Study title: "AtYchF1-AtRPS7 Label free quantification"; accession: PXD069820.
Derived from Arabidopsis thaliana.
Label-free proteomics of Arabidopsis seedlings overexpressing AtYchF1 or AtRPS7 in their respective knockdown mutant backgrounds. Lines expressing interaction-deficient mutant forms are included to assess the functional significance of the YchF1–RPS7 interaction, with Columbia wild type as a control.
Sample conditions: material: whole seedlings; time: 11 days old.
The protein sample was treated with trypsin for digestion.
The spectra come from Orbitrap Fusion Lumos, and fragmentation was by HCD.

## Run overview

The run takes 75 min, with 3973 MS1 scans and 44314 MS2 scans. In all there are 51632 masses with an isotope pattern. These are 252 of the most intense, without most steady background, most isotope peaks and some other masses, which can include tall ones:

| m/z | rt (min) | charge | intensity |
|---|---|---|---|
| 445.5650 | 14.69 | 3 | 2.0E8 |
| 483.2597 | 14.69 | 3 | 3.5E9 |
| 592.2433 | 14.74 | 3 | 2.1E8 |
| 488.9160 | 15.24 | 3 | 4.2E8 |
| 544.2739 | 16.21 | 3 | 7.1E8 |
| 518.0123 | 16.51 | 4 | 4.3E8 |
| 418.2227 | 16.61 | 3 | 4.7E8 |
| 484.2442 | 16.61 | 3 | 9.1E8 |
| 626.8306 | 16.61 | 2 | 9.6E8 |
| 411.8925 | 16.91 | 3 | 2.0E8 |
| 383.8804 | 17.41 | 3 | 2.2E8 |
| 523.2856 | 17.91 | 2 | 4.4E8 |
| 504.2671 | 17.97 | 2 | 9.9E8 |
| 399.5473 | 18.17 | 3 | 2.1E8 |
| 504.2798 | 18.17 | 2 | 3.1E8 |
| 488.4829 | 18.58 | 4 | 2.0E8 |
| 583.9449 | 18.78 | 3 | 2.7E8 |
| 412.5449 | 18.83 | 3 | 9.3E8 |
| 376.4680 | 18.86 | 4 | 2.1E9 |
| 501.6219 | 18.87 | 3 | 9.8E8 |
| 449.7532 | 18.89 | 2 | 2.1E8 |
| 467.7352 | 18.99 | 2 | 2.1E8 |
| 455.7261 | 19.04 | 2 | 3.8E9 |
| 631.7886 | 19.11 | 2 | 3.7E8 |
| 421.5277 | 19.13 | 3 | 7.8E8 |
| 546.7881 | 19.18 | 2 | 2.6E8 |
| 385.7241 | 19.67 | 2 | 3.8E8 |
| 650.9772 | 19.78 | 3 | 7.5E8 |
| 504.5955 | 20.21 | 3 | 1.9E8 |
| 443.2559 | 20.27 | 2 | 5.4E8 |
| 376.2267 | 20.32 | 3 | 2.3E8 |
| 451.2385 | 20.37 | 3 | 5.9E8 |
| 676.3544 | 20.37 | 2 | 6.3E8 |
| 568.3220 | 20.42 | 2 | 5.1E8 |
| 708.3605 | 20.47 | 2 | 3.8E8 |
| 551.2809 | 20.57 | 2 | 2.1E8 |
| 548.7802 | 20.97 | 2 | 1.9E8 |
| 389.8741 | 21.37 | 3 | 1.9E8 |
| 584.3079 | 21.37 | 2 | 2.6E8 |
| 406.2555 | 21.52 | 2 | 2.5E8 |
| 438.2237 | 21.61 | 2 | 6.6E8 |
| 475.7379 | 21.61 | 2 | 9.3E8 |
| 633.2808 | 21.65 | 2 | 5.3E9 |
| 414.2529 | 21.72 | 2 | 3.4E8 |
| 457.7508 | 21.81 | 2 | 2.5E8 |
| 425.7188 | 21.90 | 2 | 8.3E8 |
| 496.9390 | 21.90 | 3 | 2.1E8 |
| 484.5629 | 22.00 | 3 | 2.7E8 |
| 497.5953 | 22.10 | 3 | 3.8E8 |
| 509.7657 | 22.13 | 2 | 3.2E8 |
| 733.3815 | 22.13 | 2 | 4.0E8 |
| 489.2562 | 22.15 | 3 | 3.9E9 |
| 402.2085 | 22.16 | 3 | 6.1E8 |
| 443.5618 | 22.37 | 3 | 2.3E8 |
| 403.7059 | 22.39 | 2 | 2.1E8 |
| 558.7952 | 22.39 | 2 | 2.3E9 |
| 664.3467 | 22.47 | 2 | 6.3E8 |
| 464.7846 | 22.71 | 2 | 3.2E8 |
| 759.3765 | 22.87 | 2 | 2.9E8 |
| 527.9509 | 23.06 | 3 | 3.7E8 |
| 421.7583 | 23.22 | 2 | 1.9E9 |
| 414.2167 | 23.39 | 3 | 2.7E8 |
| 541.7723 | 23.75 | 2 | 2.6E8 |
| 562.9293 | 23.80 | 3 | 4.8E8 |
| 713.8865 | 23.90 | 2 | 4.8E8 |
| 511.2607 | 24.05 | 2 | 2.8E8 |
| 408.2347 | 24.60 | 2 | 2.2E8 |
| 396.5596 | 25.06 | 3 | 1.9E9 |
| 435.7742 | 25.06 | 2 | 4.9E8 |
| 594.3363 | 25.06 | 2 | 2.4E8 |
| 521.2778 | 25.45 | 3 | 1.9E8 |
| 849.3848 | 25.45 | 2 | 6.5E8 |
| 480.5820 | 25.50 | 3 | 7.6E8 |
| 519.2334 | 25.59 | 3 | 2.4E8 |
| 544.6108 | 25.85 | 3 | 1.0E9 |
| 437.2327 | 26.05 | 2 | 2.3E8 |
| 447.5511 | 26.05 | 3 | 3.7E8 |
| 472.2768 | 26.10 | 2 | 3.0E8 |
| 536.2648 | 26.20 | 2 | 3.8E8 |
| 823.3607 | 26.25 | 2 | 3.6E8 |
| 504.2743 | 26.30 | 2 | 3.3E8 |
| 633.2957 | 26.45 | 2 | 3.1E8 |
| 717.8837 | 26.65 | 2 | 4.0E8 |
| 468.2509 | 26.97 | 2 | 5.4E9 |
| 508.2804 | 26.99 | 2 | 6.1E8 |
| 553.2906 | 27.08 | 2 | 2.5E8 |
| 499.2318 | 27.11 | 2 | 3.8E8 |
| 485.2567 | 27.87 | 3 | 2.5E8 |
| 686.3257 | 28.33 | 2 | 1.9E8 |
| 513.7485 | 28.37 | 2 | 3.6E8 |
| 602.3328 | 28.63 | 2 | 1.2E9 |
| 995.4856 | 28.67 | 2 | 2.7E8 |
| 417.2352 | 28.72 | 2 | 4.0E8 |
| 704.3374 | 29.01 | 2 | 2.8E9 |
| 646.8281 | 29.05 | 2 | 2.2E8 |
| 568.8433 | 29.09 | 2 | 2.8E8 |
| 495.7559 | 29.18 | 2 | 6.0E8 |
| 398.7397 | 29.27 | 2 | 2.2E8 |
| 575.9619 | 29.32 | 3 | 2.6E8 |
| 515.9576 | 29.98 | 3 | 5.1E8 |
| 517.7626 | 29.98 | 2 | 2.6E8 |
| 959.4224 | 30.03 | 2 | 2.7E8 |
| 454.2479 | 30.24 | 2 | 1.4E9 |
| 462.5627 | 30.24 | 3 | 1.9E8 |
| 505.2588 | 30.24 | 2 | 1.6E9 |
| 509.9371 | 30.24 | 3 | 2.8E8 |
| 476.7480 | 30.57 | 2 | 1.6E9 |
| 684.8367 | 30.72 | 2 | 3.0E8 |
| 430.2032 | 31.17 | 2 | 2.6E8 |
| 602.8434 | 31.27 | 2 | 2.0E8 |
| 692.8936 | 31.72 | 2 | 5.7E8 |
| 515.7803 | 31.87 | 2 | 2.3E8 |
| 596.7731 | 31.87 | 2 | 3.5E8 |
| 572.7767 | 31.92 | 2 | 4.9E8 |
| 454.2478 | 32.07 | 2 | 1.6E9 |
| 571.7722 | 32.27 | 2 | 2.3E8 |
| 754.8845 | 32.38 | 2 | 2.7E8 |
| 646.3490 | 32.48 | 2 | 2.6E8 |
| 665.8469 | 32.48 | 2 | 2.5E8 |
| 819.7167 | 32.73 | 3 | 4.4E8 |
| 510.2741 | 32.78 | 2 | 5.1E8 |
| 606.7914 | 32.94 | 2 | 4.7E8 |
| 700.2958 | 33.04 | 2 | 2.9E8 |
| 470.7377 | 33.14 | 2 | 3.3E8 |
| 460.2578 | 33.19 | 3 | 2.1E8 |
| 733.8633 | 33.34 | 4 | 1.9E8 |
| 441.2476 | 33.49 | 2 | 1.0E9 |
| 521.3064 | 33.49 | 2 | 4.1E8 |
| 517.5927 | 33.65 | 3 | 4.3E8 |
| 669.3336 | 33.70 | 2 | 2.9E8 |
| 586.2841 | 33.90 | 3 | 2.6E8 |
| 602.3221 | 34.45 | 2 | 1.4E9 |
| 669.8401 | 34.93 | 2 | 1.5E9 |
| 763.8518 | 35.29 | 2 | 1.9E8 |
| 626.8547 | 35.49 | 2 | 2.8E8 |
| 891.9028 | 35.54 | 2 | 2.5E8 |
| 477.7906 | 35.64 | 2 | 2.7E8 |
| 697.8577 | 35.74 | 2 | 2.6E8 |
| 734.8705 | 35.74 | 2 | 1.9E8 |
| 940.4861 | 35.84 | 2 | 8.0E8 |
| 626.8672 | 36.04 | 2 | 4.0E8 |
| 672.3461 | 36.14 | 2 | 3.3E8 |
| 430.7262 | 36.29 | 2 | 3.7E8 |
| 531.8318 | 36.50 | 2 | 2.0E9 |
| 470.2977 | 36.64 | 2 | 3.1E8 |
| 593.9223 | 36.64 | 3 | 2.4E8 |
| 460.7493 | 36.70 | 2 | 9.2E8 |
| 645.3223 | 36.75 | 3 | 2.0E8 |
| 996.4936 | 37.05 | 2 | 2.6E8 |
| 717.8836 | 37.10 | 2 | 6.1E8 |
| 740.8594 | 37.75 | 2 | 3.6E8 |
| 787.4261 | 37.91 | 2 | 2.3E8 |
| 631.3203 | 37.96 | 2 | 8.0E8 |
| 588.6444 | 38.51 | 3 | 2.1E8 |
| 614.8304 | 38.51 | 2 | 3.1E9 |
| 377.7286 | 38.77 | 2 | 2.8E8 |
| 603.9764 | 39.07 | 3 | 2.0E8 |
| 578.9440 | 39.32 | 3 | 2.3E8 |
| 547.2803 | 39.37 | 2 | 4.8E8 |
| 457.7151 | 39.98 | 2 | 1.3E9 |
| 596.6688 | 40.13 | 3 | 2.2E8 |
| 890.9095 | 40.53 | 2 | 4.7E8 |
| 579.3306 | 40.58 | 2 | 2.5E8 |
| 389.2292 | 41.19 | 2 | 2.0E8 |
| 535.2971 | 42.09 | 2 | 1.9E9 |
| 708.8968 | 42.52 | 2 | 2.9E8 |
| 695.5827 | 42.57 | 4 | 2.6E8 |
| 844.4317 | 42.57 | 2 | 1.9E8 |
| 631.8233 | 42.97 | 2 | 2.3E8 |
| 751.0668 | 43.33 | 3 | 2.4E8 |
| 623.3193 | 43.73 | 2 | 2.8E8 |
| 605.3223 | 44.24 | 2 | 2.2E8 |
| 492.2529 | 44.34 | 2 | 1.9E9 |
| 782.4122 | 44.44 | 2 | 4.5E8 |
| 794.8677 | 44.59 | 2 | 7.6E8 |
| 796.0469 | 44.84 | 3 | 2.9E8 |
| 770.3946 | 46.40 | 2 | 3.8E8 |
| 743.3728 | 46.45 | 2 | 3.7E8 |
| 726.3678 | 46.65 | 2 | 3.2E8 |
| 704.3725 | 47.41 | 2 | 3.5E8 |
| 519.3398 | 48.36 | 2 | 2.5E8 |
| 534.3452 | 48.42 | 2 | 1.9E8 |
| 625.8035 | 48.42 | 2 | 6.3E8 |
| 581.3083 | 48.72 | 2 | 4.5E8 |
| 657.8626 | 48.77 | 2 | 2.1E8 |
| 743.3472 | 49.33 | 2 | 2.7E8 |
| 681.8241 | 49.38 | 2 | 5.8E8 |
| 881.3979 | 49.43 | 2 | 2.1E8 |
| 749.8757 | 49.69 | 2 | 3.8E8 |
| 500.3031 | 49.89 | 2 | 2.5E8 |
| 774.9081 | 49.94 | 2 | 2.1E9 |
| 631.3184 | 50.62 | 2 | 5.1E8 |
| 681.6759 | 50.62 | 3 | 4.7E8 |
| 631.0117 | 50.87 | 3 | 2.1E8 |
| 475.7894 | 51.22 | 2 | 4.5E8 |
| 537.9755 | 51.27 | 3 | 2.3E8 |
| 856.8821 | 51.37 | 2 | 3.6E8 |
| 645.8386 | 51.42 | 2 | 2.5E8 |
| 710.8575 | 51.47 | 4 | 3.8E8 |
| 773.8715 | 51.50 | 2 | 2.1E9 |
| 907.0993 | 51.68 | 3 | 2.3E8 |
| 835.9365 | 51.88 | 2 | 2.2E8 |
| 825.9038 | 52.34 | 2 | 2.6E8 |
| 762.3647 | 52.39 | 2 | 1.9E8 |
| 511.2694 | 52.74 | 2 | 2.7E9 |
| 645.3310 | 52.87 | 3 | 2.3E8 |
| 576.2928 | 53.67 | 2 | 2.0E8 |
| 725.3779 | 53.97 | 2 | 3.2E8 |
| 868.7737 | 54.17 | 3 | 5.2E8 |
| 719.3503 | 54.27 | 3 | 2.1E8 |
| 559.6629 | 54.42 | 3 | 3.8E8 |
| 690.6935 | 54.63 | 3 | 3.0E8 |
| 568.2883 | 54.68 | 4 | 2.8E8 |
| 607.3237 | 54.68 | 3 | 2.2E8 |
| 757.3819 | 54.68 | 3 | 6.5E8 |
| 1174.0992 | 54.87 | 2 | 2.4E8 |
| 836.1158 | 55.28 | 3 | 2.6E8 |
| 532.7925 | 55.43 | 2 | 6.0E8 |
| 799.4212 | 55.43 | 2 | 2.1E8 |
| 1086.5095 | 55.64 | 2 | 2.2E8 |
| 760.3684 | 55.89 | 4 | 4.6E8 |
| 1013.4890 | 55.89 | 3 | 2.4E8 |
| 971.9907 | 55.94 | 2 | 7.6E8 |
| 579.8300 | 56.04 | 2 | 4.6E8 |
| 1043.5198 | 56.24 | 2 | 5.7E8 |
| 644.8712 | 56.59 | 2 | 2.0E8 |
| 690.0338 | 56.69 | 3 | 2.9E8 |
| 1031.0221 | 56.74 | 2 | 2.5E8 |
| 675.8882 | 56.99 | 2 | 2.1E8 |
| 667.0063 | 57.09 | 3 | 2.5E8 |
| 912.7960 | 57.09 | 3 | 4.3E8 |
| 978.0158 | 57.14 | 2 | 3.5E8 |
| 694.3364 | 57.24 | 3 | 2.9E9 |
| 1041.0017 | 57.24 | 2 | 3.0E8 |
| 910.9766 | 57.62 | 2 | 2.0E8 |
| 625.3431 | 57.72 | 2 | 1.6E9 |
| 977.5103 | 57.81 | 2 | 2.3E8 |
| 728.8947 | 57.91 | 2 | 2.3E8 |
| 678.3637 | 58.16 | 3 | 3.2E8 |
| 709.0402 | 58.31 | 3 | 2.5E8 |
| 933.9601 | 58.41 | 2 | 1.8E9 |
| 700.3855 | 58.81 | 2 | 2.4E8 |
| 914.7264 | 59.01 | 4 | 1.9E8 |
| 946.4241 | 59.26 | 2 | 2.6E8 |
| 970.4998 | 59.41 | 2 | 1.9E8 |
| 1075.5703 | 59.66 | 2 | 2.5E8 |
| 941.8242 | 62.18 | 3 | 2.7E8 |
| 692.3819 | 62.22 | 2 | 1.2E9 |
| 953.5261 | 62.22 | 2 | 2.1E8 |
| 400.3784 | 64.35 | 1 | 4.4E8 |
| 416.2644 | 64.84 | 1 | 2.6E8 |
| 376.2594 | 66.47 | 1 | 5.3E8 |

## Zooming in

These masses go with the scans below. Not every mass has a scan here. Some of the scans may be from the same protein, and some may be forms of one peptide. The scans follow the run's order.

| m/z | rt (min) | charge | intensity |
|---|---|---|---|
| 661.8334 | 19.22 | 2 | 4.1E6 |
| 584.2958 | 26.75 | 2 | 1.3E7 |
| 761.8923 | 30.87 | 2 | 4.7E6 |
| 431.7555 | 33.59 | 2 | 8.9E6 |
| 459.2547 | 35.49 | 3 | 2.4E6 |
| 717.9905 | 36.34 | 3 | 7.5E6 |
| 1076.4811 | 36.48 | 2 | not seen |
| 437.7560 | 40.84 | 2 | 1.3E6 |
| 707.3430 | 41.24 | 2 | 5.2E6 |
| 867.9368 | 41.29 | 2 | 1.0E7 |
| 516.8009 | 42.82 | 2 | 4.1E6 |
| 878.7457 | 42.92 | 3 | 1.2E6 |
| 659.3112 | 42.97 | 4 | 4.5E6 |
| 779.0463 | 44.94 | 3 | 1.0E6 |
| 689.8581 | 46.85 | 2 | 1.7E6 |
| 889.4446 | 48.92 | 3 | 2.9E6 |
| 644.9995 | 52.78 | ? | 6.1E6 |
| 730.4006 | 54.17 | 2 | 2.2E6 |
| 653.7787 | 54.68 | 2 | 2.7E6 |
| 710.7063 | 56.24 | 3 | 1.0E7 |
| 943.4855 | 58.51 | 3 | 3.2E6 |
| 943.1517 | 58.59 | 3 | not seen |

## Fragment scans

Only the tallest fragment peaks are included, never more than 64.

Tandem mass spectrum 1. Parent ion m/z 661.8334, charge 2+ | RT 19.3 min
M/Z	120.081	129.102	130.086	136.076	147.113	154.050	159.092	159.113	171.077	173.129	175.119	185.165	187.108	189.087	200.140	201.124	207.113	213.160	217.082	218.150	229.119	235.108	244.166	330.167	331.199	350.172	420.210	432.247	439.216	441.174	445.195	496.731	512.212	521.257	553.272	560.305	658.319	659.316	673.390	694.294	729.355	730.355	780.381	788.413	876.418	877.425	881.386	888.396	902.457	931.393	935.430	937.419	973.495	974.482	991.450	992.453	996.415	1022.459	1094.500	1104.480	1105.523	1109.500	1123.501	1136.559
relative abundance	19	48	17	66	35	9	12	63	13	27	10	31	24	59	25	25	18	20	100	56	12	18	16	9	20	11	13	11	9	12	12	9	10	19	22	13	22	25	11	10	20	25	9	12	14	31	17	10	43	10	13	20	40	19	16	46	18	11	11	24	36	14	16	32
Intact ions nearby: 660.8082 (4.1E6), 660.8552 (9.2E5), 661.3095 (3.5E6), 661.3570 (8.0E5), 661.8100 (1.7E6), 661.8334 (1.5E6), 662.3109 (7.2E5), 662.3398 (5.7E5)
Candidates:
1. SVYANDIQTSPK (0.99)
Peak labels:
147.11 → y1
244.17 → y2
331.20 → y3
432.25 → y4
560.31 → y5
673.39 → y6
788.41 → y7
902.46 → y8
973.50 → y9
1136.56 → y10
187.11 → b2
350.17 → b3
129.10 → y1-H2O
130.09 → y1-NH3
159.11 → a2
136.08 → imm(Y)

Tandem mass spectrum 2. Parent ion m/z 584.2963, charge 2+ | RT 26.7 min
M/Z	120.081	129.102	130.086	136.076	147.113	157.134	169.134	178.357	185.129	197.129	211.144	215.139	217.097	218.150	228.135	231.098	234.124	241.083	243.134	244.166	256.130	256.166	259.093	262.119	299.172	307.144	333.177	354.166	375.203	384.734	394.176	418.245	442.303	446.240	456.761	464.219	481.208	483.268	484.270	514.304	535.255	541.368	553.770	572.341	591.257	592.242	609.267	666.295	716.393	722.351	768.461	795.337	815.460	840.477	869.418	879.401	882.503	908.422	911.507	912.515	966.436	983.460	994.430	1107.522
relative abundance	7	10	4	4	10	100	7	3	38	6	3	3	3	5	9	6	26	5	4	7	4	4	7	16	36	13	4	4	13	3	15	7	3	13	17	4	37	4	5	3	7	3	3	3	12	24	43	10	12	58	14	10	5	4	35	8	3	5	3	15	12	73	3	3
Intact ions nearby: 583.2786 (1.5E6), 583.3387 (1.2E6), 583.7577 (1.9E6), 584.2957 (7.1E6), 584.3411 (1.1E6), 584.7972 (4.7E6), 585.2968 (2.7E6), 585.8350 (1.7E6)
Candidates:
1. AINFIQSSC(cam)K (0.98)
Peak labels:
147.11 → y1
307.14 → y2
394.18 → y3
481.21 → y4
609.27 → y5
722.35 → y6
869.42 → y7
983.46 → y8
185.13 → b2
299.17 → b3
446.24 → b4
129.10 → y1-H2O
130.09 → y1-NH3
591.26 → y5-H2O
592.24 → y5-NH3
966.44 → y8-NH3
157.13 → a2
418.25 → a4
228.14 → int IN
234.12 → int NF-CO
262.12 → int NF
375.20 → int INF
120.08 → imm(F)
Probable co-eluting peptide: EEIEMAMDAK/2 at m/z 583.76, with y2 218.15, b2 259.09, y3 333.18, y4 464.22, y5 535.26, y6 666.30, y7 795.34, y8 908.42

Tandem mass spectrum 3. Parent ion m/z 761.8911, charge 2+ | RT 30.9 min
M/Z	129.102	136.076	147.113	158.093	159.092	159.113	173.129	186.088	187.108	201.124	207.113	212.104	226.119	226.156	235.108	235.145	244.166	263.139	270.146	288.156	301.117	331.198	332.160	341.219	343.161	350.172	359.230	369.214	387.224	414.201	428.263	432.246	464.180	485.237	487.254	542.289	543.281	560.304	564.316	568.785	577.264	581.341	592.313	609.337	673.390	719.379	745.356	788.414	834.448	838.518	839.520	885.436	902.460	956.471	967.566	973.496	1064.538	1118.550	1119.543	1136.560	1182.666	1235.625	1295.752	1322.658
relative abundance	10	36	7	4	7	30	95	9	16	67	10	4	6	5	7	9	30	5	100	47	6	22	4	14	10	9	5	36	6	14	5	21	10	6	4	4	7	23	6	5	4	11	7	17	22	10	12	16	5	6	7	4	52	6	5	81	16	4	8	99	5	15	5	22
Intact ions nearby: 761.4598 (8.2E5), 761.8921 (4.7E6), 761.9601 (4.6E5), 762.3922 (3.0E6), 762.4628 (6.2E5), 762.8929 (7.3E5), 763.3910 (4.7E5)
Relative to scan 1, the neutral mass is about 200.12 Da heavier. Recurring here: scan 1's y3, y4, y5, y6, y7, y8, y9 and y10. Moved by the same mass: scan 1's b2 to 387.22 (b4 here).
Candidates:
1. SLSVYANDIQTSPK (0.99)
Peak labels:
147.11 → y1
244.17 → y2
331.20 → y3
432.25 → y4
560.30 → y5
673.39 → y6
788.41 → y7
902.46 → y8
973.50 → y9
487.25 → y9^2+
1136.56 → y10
568.79 → y10^2+
1235.63 → y11
1322.66 → y12
201.12 → b2
288.16 → b3
387.22 → b4
129.10 → y1-H2O
226.16 → y2-H2O
542.29 → y5-H2O
543.28 → y5-NH3
885.44 → y8-NH3
956.47 → y9-NH3
1118.55 → y10-H2O
1119.54 → y10-NH3
270.15 → b3-H2O
369.21 → b4-H2O
173.13 → a2
359.23 → a4
158.09 → int AN-CO
159.11 → int SV-CO
186.09 → int AN
187.11 → int SV
207.11 → int YA-CO
235.11 → int YA
235.15 → int VY-CO
263.14 → int VY
301.12 → int AND
332.16 → int SVY-H2O
343.16 → int NDI
350.17 → int SVY
414.20 → int ANDI
464.18 → int YAND
136.08 → imm(Y)

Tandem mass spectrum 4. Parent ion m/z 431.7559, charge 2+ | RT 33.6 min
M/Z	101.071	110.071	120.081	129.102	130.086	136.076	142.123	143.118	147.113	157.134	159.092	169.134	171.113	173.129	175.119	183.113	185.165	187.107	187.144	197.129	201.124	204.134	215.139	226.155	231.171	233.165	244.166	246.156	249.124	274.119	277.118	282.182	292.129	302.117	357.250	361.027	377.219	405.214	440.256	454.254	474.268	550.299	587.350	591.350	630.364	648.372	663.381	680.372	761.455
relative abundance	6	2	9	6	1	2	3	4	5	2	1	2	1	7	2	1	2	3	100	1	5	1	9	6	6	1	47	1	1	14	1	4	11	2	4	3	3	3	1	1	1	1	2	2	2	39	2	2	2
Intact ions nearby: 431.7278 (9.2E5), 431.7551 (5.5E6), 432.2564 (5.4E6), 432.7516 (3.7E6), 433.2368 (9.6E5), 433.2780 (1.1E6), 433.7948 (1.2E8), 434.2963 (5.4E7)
Candidates:
1. TIGSFLPK (0.99)
Peak labels:
147.11 → y1
244.17 → y2
357.25 → y3
591.35 → y5
648.37 → y6
761.46 → y7
215.14 → b2
129.10 → y1-H2O
130.09 → y1-NH3
226.16 → y2-H2O
630.36 → y6-H2O
197.13 → b2-H2O
187.14 → a2
143.12 → int IG-CO
171.11 → int IG
274.12 → int GSF-H2O
292.13 → int GSF
405.21 → int IGSF
120.08 → imm(F)

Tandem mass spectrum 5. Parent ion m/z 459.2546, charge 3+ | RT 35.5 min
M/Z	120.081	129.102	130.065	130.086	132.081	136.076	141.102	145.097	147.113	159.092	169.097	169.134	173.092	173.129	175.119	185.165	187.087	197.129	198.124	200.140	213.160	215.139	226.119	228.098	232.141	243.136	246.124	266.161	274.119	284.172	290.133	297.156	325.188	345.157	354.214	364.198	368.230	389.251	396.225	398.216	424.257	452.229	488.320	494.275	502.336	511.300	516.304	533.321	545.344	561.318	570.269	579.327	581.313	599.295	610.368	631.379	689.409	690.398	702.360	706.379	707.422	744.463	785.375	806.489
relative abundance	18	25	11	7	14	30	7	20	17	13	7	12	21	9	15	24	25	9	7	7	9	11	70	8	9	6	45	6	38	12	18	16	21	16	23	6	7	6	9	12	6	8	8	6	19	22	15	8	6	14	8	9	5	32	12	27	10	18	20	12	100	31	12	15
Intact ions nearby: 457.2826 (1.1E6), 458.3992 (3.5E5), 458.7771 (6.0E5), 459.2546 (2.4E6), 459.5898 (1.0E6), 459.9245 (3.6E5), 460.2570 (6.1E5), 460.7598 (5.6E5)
Candidates:
1. SWAPQVPVLNHK (0.99)
Peak labels:
147.11 → y1
284.17 → y2
398.22 → y3
511.30 → y4
610.37 → y5
707.42 → y6
354.21 → y6^2+
806.49 → y7
516.30 → y9^2+
274.12 → b2
345.16 → b3
570.27 → b5
129.10 → y1-H2O
130.09 → y1-NH3
266.16 → y2-H2O
494.28 → y4-NH3
690.40 → y6-NH3
246.12 → a2
297.16 → int APQ
325.19 → int PQV
396.23 → int APQV
424.26 → int QVPV
561.32 → int PVLNH
159.09 → imm(W)

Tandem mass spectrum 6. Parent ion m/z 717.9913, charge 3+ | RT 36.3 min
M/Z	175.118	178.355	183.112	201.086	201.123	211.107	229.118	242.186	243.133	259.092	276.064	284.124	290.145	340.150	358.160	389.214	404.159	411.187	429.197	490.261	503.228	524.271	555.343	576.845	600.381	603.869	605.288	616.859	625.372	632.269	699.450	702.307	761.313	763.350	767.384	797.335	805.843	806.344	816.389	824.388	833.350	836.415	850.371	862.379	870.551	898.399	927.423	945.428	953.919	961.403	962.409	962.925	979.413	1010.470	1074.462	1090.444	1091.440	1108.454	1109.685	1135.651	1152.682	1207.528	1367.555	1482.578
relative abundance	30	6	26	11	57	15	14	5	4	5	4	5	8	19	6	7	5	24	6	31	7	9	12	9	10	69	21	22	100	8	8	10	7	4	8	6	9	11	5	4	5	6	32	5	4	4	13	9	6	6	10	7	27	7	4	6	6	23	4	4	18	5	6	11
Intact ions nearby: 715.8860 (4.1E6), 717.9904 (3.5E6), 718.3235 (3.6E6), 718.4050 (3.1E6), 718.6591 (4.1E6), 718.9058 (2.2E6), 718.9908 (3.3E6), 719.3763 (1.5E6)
Candidates:
1. EVEAIKDC(cam)VEEMNDTVDR (0.99)
Peak labels:
175.12 → y1
290.15 → y2
389.21 → y3
490.26 → y4
605.29 → y5
850.37 → y7
979.41 → y8
1108.45 → y9
1207.53 → y10
1367.56 → y11
1482.58 → y12
805.84 → y13^2+
862.38 → y14^2+
229.12 → b2
358.16 → b3
429.20 → b4
945.43 → b8
702.31 → y6-NH3
833.35 → y7-NH3
961.40 → y8-H2O
1090.44 → y9-H2O
797.34 → y13-NH3^2+
211.11 → b2-H2O
340.15 → b3-H2O
411.19 → b4-H2O
524.27 → b5-H2O
927.42 → b8-H2O
201.12 → a2
201.09 → int EA
242.19 → int IK
259.09 → int EE
276.06 → int DC(cam)
404.16 → int KDC(cam)
503.23 → int KDC(cam)V
806.34 → y13^2+ isotope
1091.44 → y9-H2O isotope

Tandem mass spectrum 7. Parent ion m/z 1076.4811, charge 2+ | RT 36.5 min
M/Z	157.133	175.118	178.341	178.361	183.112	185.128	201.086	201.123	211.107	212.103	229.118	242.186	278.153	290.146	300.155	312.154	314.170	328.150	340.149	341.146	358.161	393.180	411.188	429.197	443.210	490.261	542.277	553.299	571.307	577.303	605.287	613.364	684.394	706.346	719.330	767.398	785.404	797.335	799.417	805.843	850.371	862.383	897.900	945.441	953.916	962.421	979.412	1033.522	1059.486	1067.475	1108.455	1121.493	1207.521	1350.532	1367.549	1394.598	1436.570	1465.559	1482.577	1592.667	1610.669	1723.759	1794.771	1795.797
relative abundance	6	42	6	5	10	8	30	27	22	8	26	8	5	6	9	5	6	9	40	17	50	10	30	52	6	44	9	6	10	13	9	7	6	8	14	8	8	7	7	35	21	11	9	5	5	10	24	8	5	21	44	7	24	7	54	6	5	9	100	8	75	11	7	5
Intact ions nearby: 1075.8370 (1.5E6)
The same neutral mass as scan 6, in a different charge state and at about the same time. Shared peaks include that scan's y7, y8, y9, y10, y11, y12, y13^2+ and y14^2+.
Candidates:
1. EVEAIKDC(cam)VEEMNDTVDR (0.99)
Peak labels:
175.12 → y1
290.15 → y2
490.26 → y4
605.29 → y5
719.33 → y6
850.37 → y7
979.41 → y8
1108.46 → y9
1207.52 → y10
1367.55 → y11
1482.58 → y12
1610.67 → y13
805.84 → y13^2+
1723.76 → y14
862.38 → y14^2+
897.90 → y15^2+
962.42 → y16^2+
229.12 → b2
358.16 → b3
429.20 → b4
542.28 → b5
785.40 → b7
945.44 → b8
1350.53 → y11-NH3
1465.56 → y12-NH3
1592.67 → y13-H2O
797.34 → y13-NH3^2+
953.92 → y16-NH3^2+
211.11 → b2-H2O
340.15 → b3-H2O
411.19 → b4-H2O
767.40 → b7-H2O
201.12 → a2
1067.48 → parent-H2O^2+
157.13 → int AI-CO
185.13 → int AI
201.09 → int EA
242.19 → int IK
300.16 → int VEA
314.17 → int EAI

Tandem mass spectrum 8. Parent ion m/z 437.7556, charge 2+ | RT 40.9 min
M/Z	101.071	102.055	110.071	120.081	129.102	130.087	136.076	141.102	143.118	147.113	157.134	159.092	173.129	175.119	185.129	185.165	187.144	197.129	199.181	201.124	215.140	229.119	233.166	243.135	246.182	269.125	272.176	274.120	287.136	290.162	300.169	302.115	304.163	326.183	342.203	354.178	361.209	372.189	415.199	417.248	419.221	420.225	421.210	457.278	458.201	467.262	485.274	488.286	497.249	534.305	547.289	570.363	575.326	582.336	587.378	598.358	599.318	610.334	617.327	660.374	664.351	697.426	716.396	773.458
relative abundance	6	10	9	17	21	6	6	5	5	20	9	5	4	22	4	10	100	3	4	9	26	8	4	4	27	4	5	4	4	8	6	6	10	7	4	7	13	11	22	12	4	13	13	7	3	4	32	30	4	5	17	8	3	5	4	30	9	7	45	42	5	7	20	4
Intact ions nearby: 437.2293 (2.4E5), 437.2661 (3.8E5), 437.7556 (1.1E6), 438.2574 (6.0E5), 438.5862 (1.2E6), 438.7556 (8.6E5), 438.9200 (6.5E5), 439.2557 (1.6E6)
Candidates:
1. TLLWDVK (0.99)
Peak labels:
147.11 → y1
246.18 → y2
361.21 → y3
547.29 → y4
660.37 → y5
773.46 → y6
215.14 → b2
129.10 → y1-H2O
130.09 → y1-NH3
197.13 → b2-H2O
187.14 → a2
415.20 → int LWD
159.09 → imm(W)
Probable co-eluting peptide: KGADILVEALER/3 at m/z 438.59, with y1 175.12, y2 304.16, b4 372.19, y3 417.25, b5 485.27, y4 488.29, b6 598.36, y5 617.33, b7 697.43, y6 716.40

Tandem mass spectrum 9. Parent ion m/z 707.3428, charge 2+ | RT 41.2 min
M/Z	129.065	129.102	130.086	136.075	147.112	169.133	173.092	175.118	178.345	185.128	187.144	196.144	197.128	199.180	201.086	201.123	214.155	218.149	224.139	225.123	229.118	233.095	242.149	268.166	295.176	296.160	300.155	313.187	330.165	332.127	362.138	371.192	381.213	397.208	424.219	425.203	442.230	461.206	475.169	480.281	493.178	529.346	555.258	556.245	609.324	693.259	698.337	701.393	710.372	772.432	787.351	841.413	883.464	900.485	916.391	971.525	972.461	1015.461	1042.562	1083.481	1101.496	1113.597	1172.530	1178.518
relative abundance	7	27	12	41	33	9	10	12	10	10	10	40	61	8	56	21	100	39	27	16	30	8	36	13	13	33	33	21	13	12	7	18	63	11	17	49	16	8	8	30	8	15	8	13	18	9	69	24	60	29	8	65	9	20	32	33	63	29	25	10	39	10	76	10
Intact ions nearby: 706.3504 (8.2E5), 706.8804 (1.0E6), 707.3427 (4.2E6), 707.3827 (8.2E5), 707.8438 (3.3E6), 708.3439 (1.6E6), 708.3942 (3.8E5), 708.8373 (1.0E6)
Candidates:
1. QLAEMMTEVYAK (0.99)
Peak labels:
147.11 → y1
218.15 → y2
381.21 → y3
480.28 → y4
609.32 → y5
710.37 → y6
841.41 → y7
972.46 → y8
1101.50 → y9
1172.53 → y10
242.15 → b2
313.19 → b3
442.23 → b4
129.10 → y1-H2O
130.09 → y1-NH3
201.12 → y2-NH3
1083.48 → y9-H2O
224.14 → b2-H2O
225.12 → b2-NH3
295.18 → b3-H2O
296.16 → b3-NH3
424.22 → b4-H2O
425.20 → b4-NH3
555.26 → b5-H2O
556.25 → b5-NH3
787.35 → b7-H2O
916.39 → b8-H2O
1015.46 → b9-H2O
1178.52 → b10-H2O
214.16 → a2
698.34 → parent-H2O^2+
173.09 → int AE-CO
185.13 → int LA
201.09 → int AE
229.12 → int EV
233.10 → int MT
330.17 → int TEV
332.13 → int AEM
362.14 → int MTE
461.21 → int MTEV
493.18 → int EMMT
136.08 → imm(Y)

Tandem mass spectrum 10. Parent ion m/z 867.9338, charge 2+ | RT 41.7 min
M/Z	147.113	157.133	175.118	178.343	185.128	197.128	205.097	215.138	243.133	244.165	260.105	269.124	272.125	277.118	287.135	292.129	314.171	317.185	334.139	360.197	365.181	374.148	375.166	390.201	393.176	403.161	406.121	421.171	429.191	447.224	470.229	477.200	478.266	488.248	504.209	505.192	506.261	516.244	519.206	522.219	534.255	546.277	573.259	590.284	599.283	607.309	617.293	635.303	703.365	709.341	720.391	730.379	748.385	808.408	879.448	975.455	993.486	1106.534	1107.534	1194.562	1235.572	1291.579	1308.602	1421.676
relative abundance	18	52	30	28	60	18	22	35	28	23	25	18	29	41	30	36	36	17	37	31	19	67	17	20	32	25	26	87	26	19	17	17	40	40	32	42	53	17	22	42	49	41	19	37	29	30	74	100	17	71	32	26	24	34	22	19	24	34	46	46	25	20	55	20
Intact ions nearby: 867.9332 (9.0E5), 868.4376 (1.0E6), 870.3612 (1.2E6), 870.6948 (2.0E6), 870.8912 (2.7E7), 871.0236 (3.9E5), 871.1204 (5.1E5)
Candidates:
1. AIELNSNNAVYWANR (0.99)
Peak labels:
175.12 → y1
360.20 → y3
546.28 → y4
709.34 → y5
808.41 → y6
879.45 → y7
993.49 → y8
1107.53 → y9
1194.56 → y10
1308.60 → y11
1421.68 → y12
185.13 → b2
314.17 → b3
1291.58 → y11-NH3
157.13 → a2

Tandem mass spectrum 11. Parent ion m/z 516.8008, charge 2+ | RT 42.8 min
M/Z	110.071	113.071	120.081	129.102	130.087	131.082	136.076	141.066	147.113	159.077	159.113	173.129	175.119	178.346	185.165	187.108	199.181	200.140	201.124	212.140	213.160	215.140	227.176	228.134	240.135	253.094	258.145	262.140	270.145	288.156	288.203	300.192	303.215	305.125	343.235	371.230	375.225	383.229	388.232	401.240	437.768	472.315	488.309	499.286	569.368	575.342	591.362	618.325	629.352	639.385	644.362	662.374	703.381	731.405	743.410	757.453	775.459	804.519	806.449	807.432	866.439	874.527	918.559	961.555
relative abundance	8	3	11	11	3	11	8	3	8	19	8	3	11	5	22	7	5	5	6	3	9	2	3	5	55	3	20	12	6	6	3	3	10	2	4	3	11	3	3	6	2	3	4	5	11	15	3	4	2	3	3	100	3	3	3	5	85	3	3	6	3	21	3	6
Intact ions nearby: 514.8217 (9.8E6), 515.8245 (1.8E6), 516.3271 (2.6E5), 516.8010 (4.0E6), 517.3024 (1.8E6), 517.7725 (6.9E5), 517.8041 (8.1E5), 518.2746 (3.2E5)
Candidates:
1. ASVISSLLDK (0.99)
Peak labels:
147.11 → y1
262.14 → y2
375.23 → y3
488.31 → y4
575.34 → y5
662.37 → y6
775.46 → y7
388.23 → y7^2+
874.53 → y8
437.77 → y8^2+
961.56 → y9
159.08 → b2
258.15 → b3
371.23 → b4
129.10 → y1-H2O
130.09 → y1-NH3
644.36 → y6-H2O
757.45 → y7-H2O
141.07 → b2-H2O
240.14 → b3-H2O
131.08 → a2
343.24 → a4
159.11 → int SV-CO
173.13 → int IS-CO
185.17 → int VI-CO
187.11 → int SV
199.18 → int LL-CO
201.12 → int IS
213.16 → int VI
227.18 → int LL
270.15 → int ISS-H2O
288.16 → int ISS
300.19 → int SVI
401.24 → int ISSL

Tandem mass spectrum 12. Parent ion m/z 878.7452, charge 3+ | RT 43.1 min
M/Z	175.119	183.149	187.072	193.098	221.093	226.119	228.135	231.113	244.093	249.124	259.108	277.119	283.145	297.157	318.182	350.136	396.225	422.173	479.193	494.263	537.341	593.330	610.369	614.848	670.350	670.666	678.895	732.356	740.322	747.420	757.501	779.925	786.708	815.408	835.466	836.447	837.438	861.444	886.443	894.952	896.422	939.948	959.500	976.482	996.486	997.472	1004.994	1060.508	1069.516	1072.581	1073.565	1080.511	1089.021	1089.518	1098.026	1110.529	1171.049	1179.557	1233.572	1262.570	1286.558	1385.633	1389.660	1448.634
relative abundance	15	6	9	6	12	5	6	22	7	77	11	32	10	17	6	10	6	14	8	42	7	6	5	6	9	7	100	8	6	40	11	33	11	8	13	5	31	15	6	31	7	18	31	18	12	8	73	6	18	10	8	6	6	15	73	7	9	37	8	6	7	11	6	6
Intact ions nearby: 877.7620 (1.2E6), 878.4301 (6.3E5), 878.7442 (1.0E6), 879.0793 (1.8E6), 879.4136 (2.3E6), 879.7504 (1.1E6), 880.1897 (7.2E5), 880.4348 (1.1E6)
Candidates:
1. EFYGEGYDDSDKRIPDMTIINR (0.99)
Peak labels:
175.12 → y1
747.42 → y6
959.50 → y8
1072.58 → y9
614.85 → y10^2+
678.90 → y11^2+
779.93 → y13^2+
837.44 → y14^2+
894.95 → y15^2+
976.48 → y16^2+
1004.99 → y17^2+
1069.52 → y18^2+
1098.03 → y19^2+
732.36 → y19^3+
1179.56 → y20^2+
786.71 → y20^3+
277.12 → b2
886.44 → y15-NH3^2+
996.49 → y17-NH3^2+
1060.51 → y18-H2O^2+
1089.02 → y19-H2O^2+
1089.52 → y19-NH3^2+
1171.05 → y20-NH3^2+
259.11 → b2-H2O
422.17 → b3-H2O
479.19 → b4-H2O
249.12 → a2
187.07 → int GE
193.10 → int YG-CO
221.09 → int YG
228.14 → int IN
244.09 → int GEG
350.14 → int YGE

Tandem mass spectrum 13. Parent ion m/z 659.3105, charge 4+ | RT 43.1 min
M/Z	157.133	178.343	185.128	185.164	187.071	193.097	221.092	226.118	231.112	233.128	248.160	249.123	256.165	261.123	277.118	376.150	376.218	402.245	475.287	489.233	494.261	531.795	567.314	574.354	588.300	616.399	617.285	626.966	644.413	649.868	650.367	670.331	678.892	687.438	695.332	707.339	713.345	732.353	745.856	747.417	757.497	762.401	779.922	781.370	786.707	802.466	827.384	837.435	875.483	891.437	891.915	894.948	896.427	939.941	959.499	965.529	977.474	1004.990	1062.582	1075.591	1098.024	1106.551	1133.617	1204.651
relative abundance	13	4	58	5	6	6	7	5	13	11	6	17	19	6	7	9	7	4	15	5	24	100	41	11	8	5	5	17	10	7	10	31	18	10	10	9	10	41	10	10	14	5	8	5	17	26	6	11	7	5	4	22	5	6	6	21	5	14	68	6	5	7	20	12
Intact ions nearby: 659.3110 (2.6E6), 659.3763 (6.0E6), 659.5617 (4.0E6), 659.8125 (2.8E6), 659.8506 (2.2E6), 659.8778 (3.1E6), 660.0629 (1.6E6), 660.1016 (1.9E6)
The same neutral mass as scan 12, in a different charge state and at about the same time. Shared peaks include that scan's y11^2+, y13^2+, y14^2+, y15^2+, y17^2+, y19^2+, y19^3+ and y20^3+.
Candidates:
1. EFYGEGYDDSDKRIPDMTIINR (0.99)
Peak labels:
402.25 → y3
747.42 → y6
959.50 → y8
678.89 → y11^2+
779.92 → y13^2+
837.44 → y14^2+
894.95 → y15^2+
1004.99 → y17^2+
670.33 → y17^3+
713.35 → y18^3+
1098.02 → y19^2+
732.35 → y19^3+
786.71 → y20^3+
277.12 → b2
249.12 → a2
Probable co-eluting peptide: IAAPYDLVVQTK/2 at m/z 659.38, with b2 185.13, y2 248.16, b3 256.17, y3 376.22, y4 475.29, y5 574.35, y6 687.44, y7 802.47, y8 965.53, y9 1062.58, y10 1133.62, y11 1204.65

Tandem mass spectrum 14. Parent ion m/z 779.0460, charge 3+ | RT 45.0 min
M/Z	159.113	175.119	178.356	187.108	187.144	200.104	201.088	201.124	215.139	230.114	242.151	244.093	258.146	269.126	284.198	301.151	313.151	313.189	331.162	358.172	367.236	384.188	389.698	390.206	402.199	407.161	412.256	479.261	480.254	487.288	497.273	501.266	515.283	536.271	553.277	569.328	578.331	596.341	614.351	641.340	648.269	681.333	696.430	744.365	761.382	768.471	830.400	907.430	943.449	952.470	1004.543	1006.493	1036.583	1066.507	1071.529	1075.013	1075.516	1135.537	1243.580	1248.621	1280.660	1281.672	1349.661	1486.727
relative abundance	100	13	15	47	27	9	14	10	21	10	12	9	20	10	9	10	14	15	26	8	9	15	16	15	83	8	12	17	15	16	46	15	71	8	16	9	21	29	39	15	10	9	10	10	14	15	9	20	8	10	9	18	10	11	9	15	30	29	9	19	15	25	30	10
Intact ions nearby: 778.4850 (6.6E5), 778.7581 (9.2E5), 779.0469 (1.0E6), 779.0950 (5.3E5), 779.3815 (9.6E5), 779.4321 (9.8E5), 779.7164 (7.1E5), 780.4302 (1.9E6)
Candidates:
1. SVAESIDFHTIEVEPQYSGAR (0.99)
Peak labels:
175.12 → y1
390.21 → y4
553.28 → y5
681.33 → y6
389.70 → y7^2+
907.43 → y8
1006.49 → y9
1135.54 → y10
1248.62 → y11
1349.66 → y12
1486.73 → y13
1075.01 → y19^2+
187.11 → b2
258.15 → b3
1066.51 → y19-NH3^2+
159.11 → a2
1075.52 → y19^2+ isotope

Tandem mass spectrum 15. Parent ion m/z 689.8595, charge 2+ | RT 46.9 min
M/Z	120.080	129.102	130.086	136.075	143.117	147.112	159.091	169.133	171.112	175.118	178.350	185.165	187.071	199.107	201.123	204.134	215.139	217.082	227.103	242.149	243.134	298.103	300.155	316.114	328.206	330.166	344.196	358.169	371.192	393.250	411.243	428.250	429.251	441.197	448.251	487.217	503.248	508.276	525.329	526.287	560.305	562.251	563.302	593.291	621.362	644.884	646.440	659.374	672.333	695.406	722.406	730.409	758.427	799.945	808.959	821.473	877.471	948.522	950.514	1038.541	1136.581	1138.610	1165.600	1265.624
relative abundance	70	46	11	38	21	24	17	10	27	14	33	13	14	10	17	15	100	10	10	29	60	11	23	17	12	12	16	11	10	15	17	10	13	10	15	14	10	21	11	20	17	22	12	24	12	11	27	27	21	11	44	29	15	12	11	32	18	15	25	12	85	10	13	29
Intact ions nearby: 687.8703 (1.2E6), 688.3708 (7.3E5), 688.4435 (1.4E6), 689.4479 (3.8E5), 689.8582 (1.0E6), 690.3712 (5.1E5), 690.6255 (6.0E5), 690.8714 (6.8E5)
Candidates:
1. IEGEEVTLDFVK (0.99)
Peak labels:
147.11 → y1
393.25 → y3
508.28 → y4
621.36 → y5
722.41 → y6
821.47 → y7
411.24 → y7^2+
950.51 → y8
1136.58 → y10
1265.62 → y11
243.13 → b2
300.16 → b3
129.10 → y1-H2O
130.09 → y1-NH3
215.14 → a2
187.07 → int EG
201.12 → int VT
298.10 → int EGE-H2O
316.11 → int EGE
330.17 → int EVT
120.08 → imm(F)

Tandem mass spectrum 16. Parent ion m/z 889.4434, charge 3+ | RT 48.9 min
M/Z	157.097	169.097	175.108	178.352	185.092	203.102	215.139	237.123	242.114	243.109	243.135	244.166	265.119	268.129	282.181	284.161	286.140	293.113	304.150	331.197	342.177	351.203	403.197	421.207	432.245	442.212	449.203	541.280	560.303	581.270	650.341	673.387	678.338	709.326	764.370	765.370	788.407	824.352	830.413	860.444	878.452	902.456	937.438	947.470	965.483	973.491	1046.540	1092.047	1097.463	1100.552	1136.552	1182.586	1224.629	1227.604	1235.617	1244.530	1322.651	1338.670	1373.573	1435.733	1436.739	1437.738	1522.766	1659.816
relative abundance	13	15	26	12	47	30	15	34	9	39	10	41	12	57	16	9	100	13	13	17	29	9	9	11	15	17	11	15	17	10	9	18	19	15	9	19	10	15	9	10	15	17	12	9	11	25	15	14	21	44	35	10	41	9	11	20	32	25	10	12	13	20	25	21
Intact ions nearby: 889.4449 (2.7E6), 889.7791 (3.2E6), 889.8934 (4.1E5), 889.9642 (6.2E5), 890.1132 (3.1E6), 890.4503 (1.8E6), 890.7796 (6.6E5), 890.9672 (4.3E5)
Relative to scan 3, this peptide measures about 1143.54 Da heavier. Shared peaks include scan 3's y5, y6, y7, y8, y9, y10, y11 and y12.
Candidates:
1. TTTYPALC(cam)VHSLSVYANDIQTSPK (0.99)
Peak labels:
244.17 → y2
331.20 → y3
432.25 → y4
560.30 → y5
673.39 → y6
788.41 → y7
902.46 → y8
973.49 → y9
1136.55 → y10
1235.62 → y11
1322.65 → y12
1435.73 → y13
1522.77 → y14
1659.82 → y15
830.41 → y15^2+
1100.55 → y20^2+
203.10 → b2
304.15 → b3
157.10 → y3-H2O^2+
1092.05 → y20-NH3^2+
185.09 → b2-H2O
286.14 → b3-H2O
449.20 → b4-H2O
175.11 → a2
169.10 → int PA
237.12 → int TY-CO
265.12 → int TY
282.18 → int PAL
421.21 → int SVYA
442.21 → int PALC(cam)
541.28 → int PALC(cam)V
678.34 → int PALC(cam)VH
1436.74 → y13 isotope
1437.74 → y13 2nd isotope

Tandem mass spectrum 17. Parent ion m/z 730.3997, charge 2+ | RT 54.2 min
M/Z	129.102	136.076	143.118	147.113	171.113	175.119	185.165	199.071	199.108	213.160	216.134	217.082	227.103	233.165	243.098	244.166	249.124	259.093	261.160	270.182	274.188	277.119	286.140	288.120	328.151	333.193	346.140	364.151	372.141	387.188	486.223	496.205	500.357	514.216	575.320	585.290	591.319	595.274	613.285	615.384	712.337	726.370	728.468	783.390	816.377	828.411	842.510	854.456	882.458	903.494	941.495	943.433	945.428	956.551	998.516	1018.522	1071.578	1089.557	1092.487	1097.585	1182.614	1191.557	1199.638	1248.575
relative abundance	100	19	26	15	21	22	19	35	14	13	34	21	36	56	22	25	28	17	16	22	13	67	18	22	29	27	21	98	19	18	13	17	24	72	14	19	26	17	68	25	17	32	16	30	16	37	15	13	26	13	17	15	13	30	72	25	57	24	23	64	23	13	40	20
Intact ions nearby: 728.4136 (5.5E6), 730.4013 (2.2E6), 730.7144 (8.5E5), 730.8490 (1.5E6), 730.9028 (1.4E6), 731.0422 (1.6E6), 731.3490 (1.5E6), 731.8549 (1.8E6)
Candidates:
1. FLQDNNLDLLVR (0.99)
Peak labels:
175.12 → y1
274.19 → y2
500.36 → y4
615.38 → y5
728.47 → y6
842.51 → y7
956.55 → y8
1071.58 → y9
1199.64 → y10
261.16 → b2
1182.61 → y10-NH3
591.32 → y10-H2O^2+
233.17 → a2

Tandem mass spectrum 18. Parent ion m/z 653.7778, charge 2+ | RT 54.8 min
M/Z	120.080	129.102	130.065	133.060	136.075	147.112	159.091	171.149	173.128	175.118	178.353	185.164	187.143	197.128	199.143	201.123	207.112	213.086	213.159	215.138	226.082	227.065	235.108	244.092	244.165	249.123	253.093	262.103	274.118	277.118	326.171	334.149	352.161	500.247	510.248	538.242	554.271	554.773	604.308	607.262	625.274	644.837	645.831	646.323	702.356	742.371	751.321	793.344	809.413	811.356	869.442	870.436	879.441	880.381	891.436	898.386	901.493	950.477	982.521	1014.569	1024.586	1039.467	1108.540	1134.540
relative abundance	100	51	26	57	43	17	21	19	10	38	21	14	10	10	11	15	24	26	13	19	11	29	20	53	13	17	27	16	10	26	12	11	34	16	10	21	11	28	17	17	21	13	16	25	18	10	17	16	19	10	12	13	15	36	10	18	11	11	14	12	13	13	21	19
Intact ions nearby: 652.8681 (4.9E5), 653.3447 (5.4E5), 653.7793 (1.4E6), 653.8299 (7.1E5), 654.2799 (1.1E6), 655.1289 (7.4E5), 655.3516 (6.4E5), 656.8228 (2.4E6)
Candidates:
1. HDVWSWSFEN (0.99)
Peak labels:
133.06 → y1
262.10 → y2
253.09 → b2
352.16 → b3
538.24 → b4
625.27 → b5
811.36 → b6
898.39 → b7
244.09 → y2-H2O
334.15 → b3-H2O
607.26 → b5-H2O
793.34 → b6-H2O
880.38 → b7-H2O
510.25 → a4
120.08 → imm(F)
159.09 → imm(W)

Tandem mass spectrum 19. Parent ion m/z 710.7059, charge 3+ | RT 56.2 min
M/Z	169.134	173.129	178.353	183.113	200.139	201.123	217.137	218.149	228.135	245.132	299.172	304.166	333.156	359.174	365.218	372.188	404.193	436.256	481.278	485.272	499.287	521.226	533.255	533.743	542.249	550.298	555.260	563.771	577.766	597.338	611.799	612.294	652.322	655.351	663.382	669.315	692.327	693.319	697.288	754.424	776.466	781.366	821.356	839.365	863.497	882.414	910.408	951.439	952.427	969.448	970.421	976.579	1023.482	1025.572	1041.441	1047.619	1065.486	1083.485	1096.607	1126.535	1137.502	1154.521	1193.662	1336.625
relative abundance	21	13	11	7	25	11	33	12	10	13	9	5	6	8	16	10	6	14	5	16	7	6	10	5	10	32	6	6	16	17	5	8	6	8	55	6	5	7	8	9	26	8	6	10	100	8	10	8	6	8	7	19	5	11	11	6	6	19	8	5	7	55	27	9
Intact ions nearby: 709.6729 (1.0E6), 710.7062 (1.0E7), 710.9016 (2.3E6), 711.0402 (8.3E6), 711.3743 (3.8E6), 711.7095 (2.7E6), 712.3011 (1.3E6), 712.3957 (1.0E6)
Candidates:
1. IMNVGHETSNALSLINAFAK (0.99)
Peak labels:
218.15 → y2
365.22 → y3
183.11 → y3^2+
436.26 → y4
550.30 → y5
663.38 → y6
776.47 → y7
863.50 → y8
976.58 → y9
1047.62 → y10
245.13 → b2
359.17 → b3
652.32 → b6
781.37 → b7
882.41 → b8
969.45 → b9
1083.49 → b10
542.25 → b10^2+
1154.52 → b11
577.77 → b11^2+
200.14 → y2-H2O
201.12 → y2-NH3
951.44 → b9-H2O
952.43 → b9-NH3
1065.49 → b10-H2O
1137.50 → b11-NH3
1336.63 → b13-H2O
669.32 → b13-NH3^2+
217.14 → a2
1126.54 → a11
299.17 → int NAL
333.16 → int NAF
404.19 → int NAFA
Probable co-eluting peptide: NIPAGTLVYVAFR/2 at m/z 710.90, with b2 228.14, y6 754.42, y9 1025.57, y10 1096.61, y11 1193.66

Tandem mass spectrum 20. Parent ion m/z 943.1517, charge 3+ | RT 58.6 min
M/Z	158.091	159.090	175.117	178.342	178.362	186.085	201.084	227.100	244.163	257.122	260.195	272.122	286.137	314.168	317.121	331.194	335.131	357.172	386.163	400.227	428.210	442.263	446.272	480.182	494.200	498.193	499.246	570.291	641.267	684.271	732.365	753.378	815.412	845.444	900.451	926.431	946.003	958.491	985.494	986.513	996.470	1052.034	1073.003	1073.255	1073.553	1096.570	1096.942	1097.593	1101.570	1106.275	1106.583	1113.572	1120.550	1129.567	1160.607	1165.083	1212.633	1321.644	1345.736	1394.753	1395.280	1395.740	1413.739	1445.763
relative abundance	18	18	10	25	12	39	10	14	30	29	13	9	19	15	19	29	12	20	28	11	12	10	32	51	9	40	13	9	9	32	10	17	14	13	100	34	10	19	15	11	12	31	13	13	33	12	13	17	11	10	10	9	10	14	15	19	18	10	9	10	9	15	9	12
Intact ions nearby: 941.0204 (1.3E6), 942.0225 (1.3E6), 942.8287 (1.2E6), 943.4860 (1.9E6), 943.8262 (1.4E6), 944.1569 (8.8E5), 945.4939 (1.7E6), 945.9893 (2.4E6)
Candidates:
1. NAAELALTETGSSHTALTTLLQSWSPK (0.90)
Peak labels:
244.16 → y2
331.19 → y3
732.37 → y6
845.44 → y7
1129.57 → y21^2+
1165.08 → y22^2+
186.09 → b2
257.12 → b3
386.16 → b4
499.25 → b5
314.17 → y3-NH3
1212.63 → y23-H2O^2+
158.09 → a2
272.12 → int AAE
442.26 → int LLQS
159.09 → imm(W)

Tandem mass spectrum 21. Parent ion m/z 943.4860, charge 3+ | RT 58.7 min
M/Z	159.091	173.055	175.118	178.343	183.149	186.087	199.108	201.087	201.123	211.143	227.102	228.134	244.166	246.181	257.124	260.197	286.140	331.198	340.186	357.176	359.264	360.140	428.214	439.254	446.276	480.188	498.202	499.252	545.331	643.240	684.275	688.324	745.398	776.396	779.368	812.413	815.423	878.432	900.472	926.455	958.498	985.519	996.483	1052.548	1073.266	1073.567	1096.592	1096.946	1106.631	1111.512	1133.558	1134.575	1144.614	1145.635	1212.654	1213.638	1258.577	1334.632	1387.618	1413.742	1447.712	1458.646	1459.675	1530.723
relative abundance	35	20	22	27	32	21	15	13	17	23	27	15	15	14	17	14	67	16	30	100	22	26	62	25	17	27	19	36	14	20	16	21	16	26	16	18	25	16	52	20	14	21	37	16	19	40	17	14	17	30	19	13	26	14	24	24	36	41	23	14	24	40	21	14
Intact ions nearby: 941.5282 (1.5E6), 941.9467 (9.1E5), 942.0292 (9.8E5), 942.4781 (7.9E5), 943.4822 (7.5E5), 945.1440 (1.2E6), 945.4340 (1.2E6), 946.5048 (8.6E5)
Candidates: no reliable match

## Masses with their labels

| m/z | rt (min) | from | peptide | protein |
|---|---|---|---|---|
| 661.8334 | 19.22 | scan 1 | SVYANDIQTSPK | Ripening-related protein-like (Q8L8T0) |
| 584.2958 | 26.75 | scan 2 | AINFIQSSC(cam)K | Ripening-related protein-like (Q8L8T0) |
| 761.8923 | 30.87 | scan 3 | SLSVYANDIQTSPK | Ripening-related protein-like (Q8L8T0) |
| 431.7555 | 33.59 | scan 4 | TIGSFLPK | AXS1 (or a close relative) |
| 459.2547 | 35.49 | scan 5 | SWAPQVPVLNHK | UGT88A1 |
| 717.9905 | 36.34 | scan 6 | EVEAIKDC(cam)VEEMNDTVDR | Ripening-related protein-like (Q8L8T0) |
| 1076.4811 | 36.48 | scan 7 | EVEAIKDC(cam)VEEMNDTVDR | Ripening-related protein-like (Q8L8T0) |
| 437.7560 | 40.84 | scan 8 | TLLWDVK | RLK902 |
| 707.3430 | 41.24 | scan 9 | QLAEMMTEVYAK | AXS1 (or a close relative) |
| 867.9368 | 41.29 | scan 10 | AIELNSNNAVYWANR | Serine/threonine-protein phosphatase 5 (A0A178VPU7) |
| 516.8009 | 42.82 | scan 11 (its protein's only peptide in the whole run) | ASVISSLLDK | At2g46140 (rests on one peptide) |
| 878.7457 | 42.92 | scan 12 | EFYGEGYDDSDKRIPDMTIINR | AXS1 (or a close relative) |
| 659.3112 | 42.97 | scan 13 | EFYGEGYDDSDKRIPDMTIINR | AXS1 (or a close relative) |
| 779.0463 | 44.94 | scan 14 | SVAESIDFHTIEVEPQYSGAR | Serine/threonine-protein phosphatase 5 (A0A178VPU7) |
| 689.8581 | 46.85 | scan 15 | IEGEEVTLDFVK | Serine/threonine-protein phosphatase 5 (A0A178VPU7) |
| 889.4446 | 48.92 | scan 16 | TTTYPALC(cam)VHSLSVYANDIQTSPK | Ripening-related protein-like (Q8L8T0) |
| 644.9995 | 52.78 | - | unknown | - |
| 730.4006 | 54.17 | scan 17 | FLQDNNLDLLVR | Serine/threonine-protein phosphatase 5 (A0A178VPU7) |
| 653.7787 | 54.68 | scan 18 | HDVWSWSFEN | LEC |
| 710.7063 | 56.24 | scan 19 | IMNVGHETSNALSLINAFAK | Ripening-related protein-like (Q8L8T0) |
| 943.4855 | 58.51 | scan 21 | unknown | - |
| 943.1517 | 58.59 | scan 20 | NAAELALTETGSSHTALTTLLQSWSPK | UGT88A1 |

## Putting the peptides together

- Scans 1, 2, 3, 6, 7, 16 and 19: 6 peptides of Ripening-related protein-like (Q8L8T0). These scans cover residues 35-68, 102-119 and 181-200 of its 202 residues.
- Scans 4, 9, 12 and 13: 3 peptides of UDP-D-apiose/UDP-D-xylose synthase 1 (AXS1, Q9ZUY6). These scans cover residues 146-153, 300-311 and 329-350 of its 389 residues. Each could also come from a close relative.
- Scans 5 and 20: 2 peptides of UDP-glycosyltransferase 88A1 (UGT88A1, Q9LK73). These scans cover residues 340-351 and 436-462 of its 462 residues.
- Scans 10, 14, 15 and 17: 4 peptides of Serine/threonine-protein phosphatase 5 (At2g42810, A0A178VPU7). These scans cover residues 39-53, 146-178 and 400-411 of its 484 residues.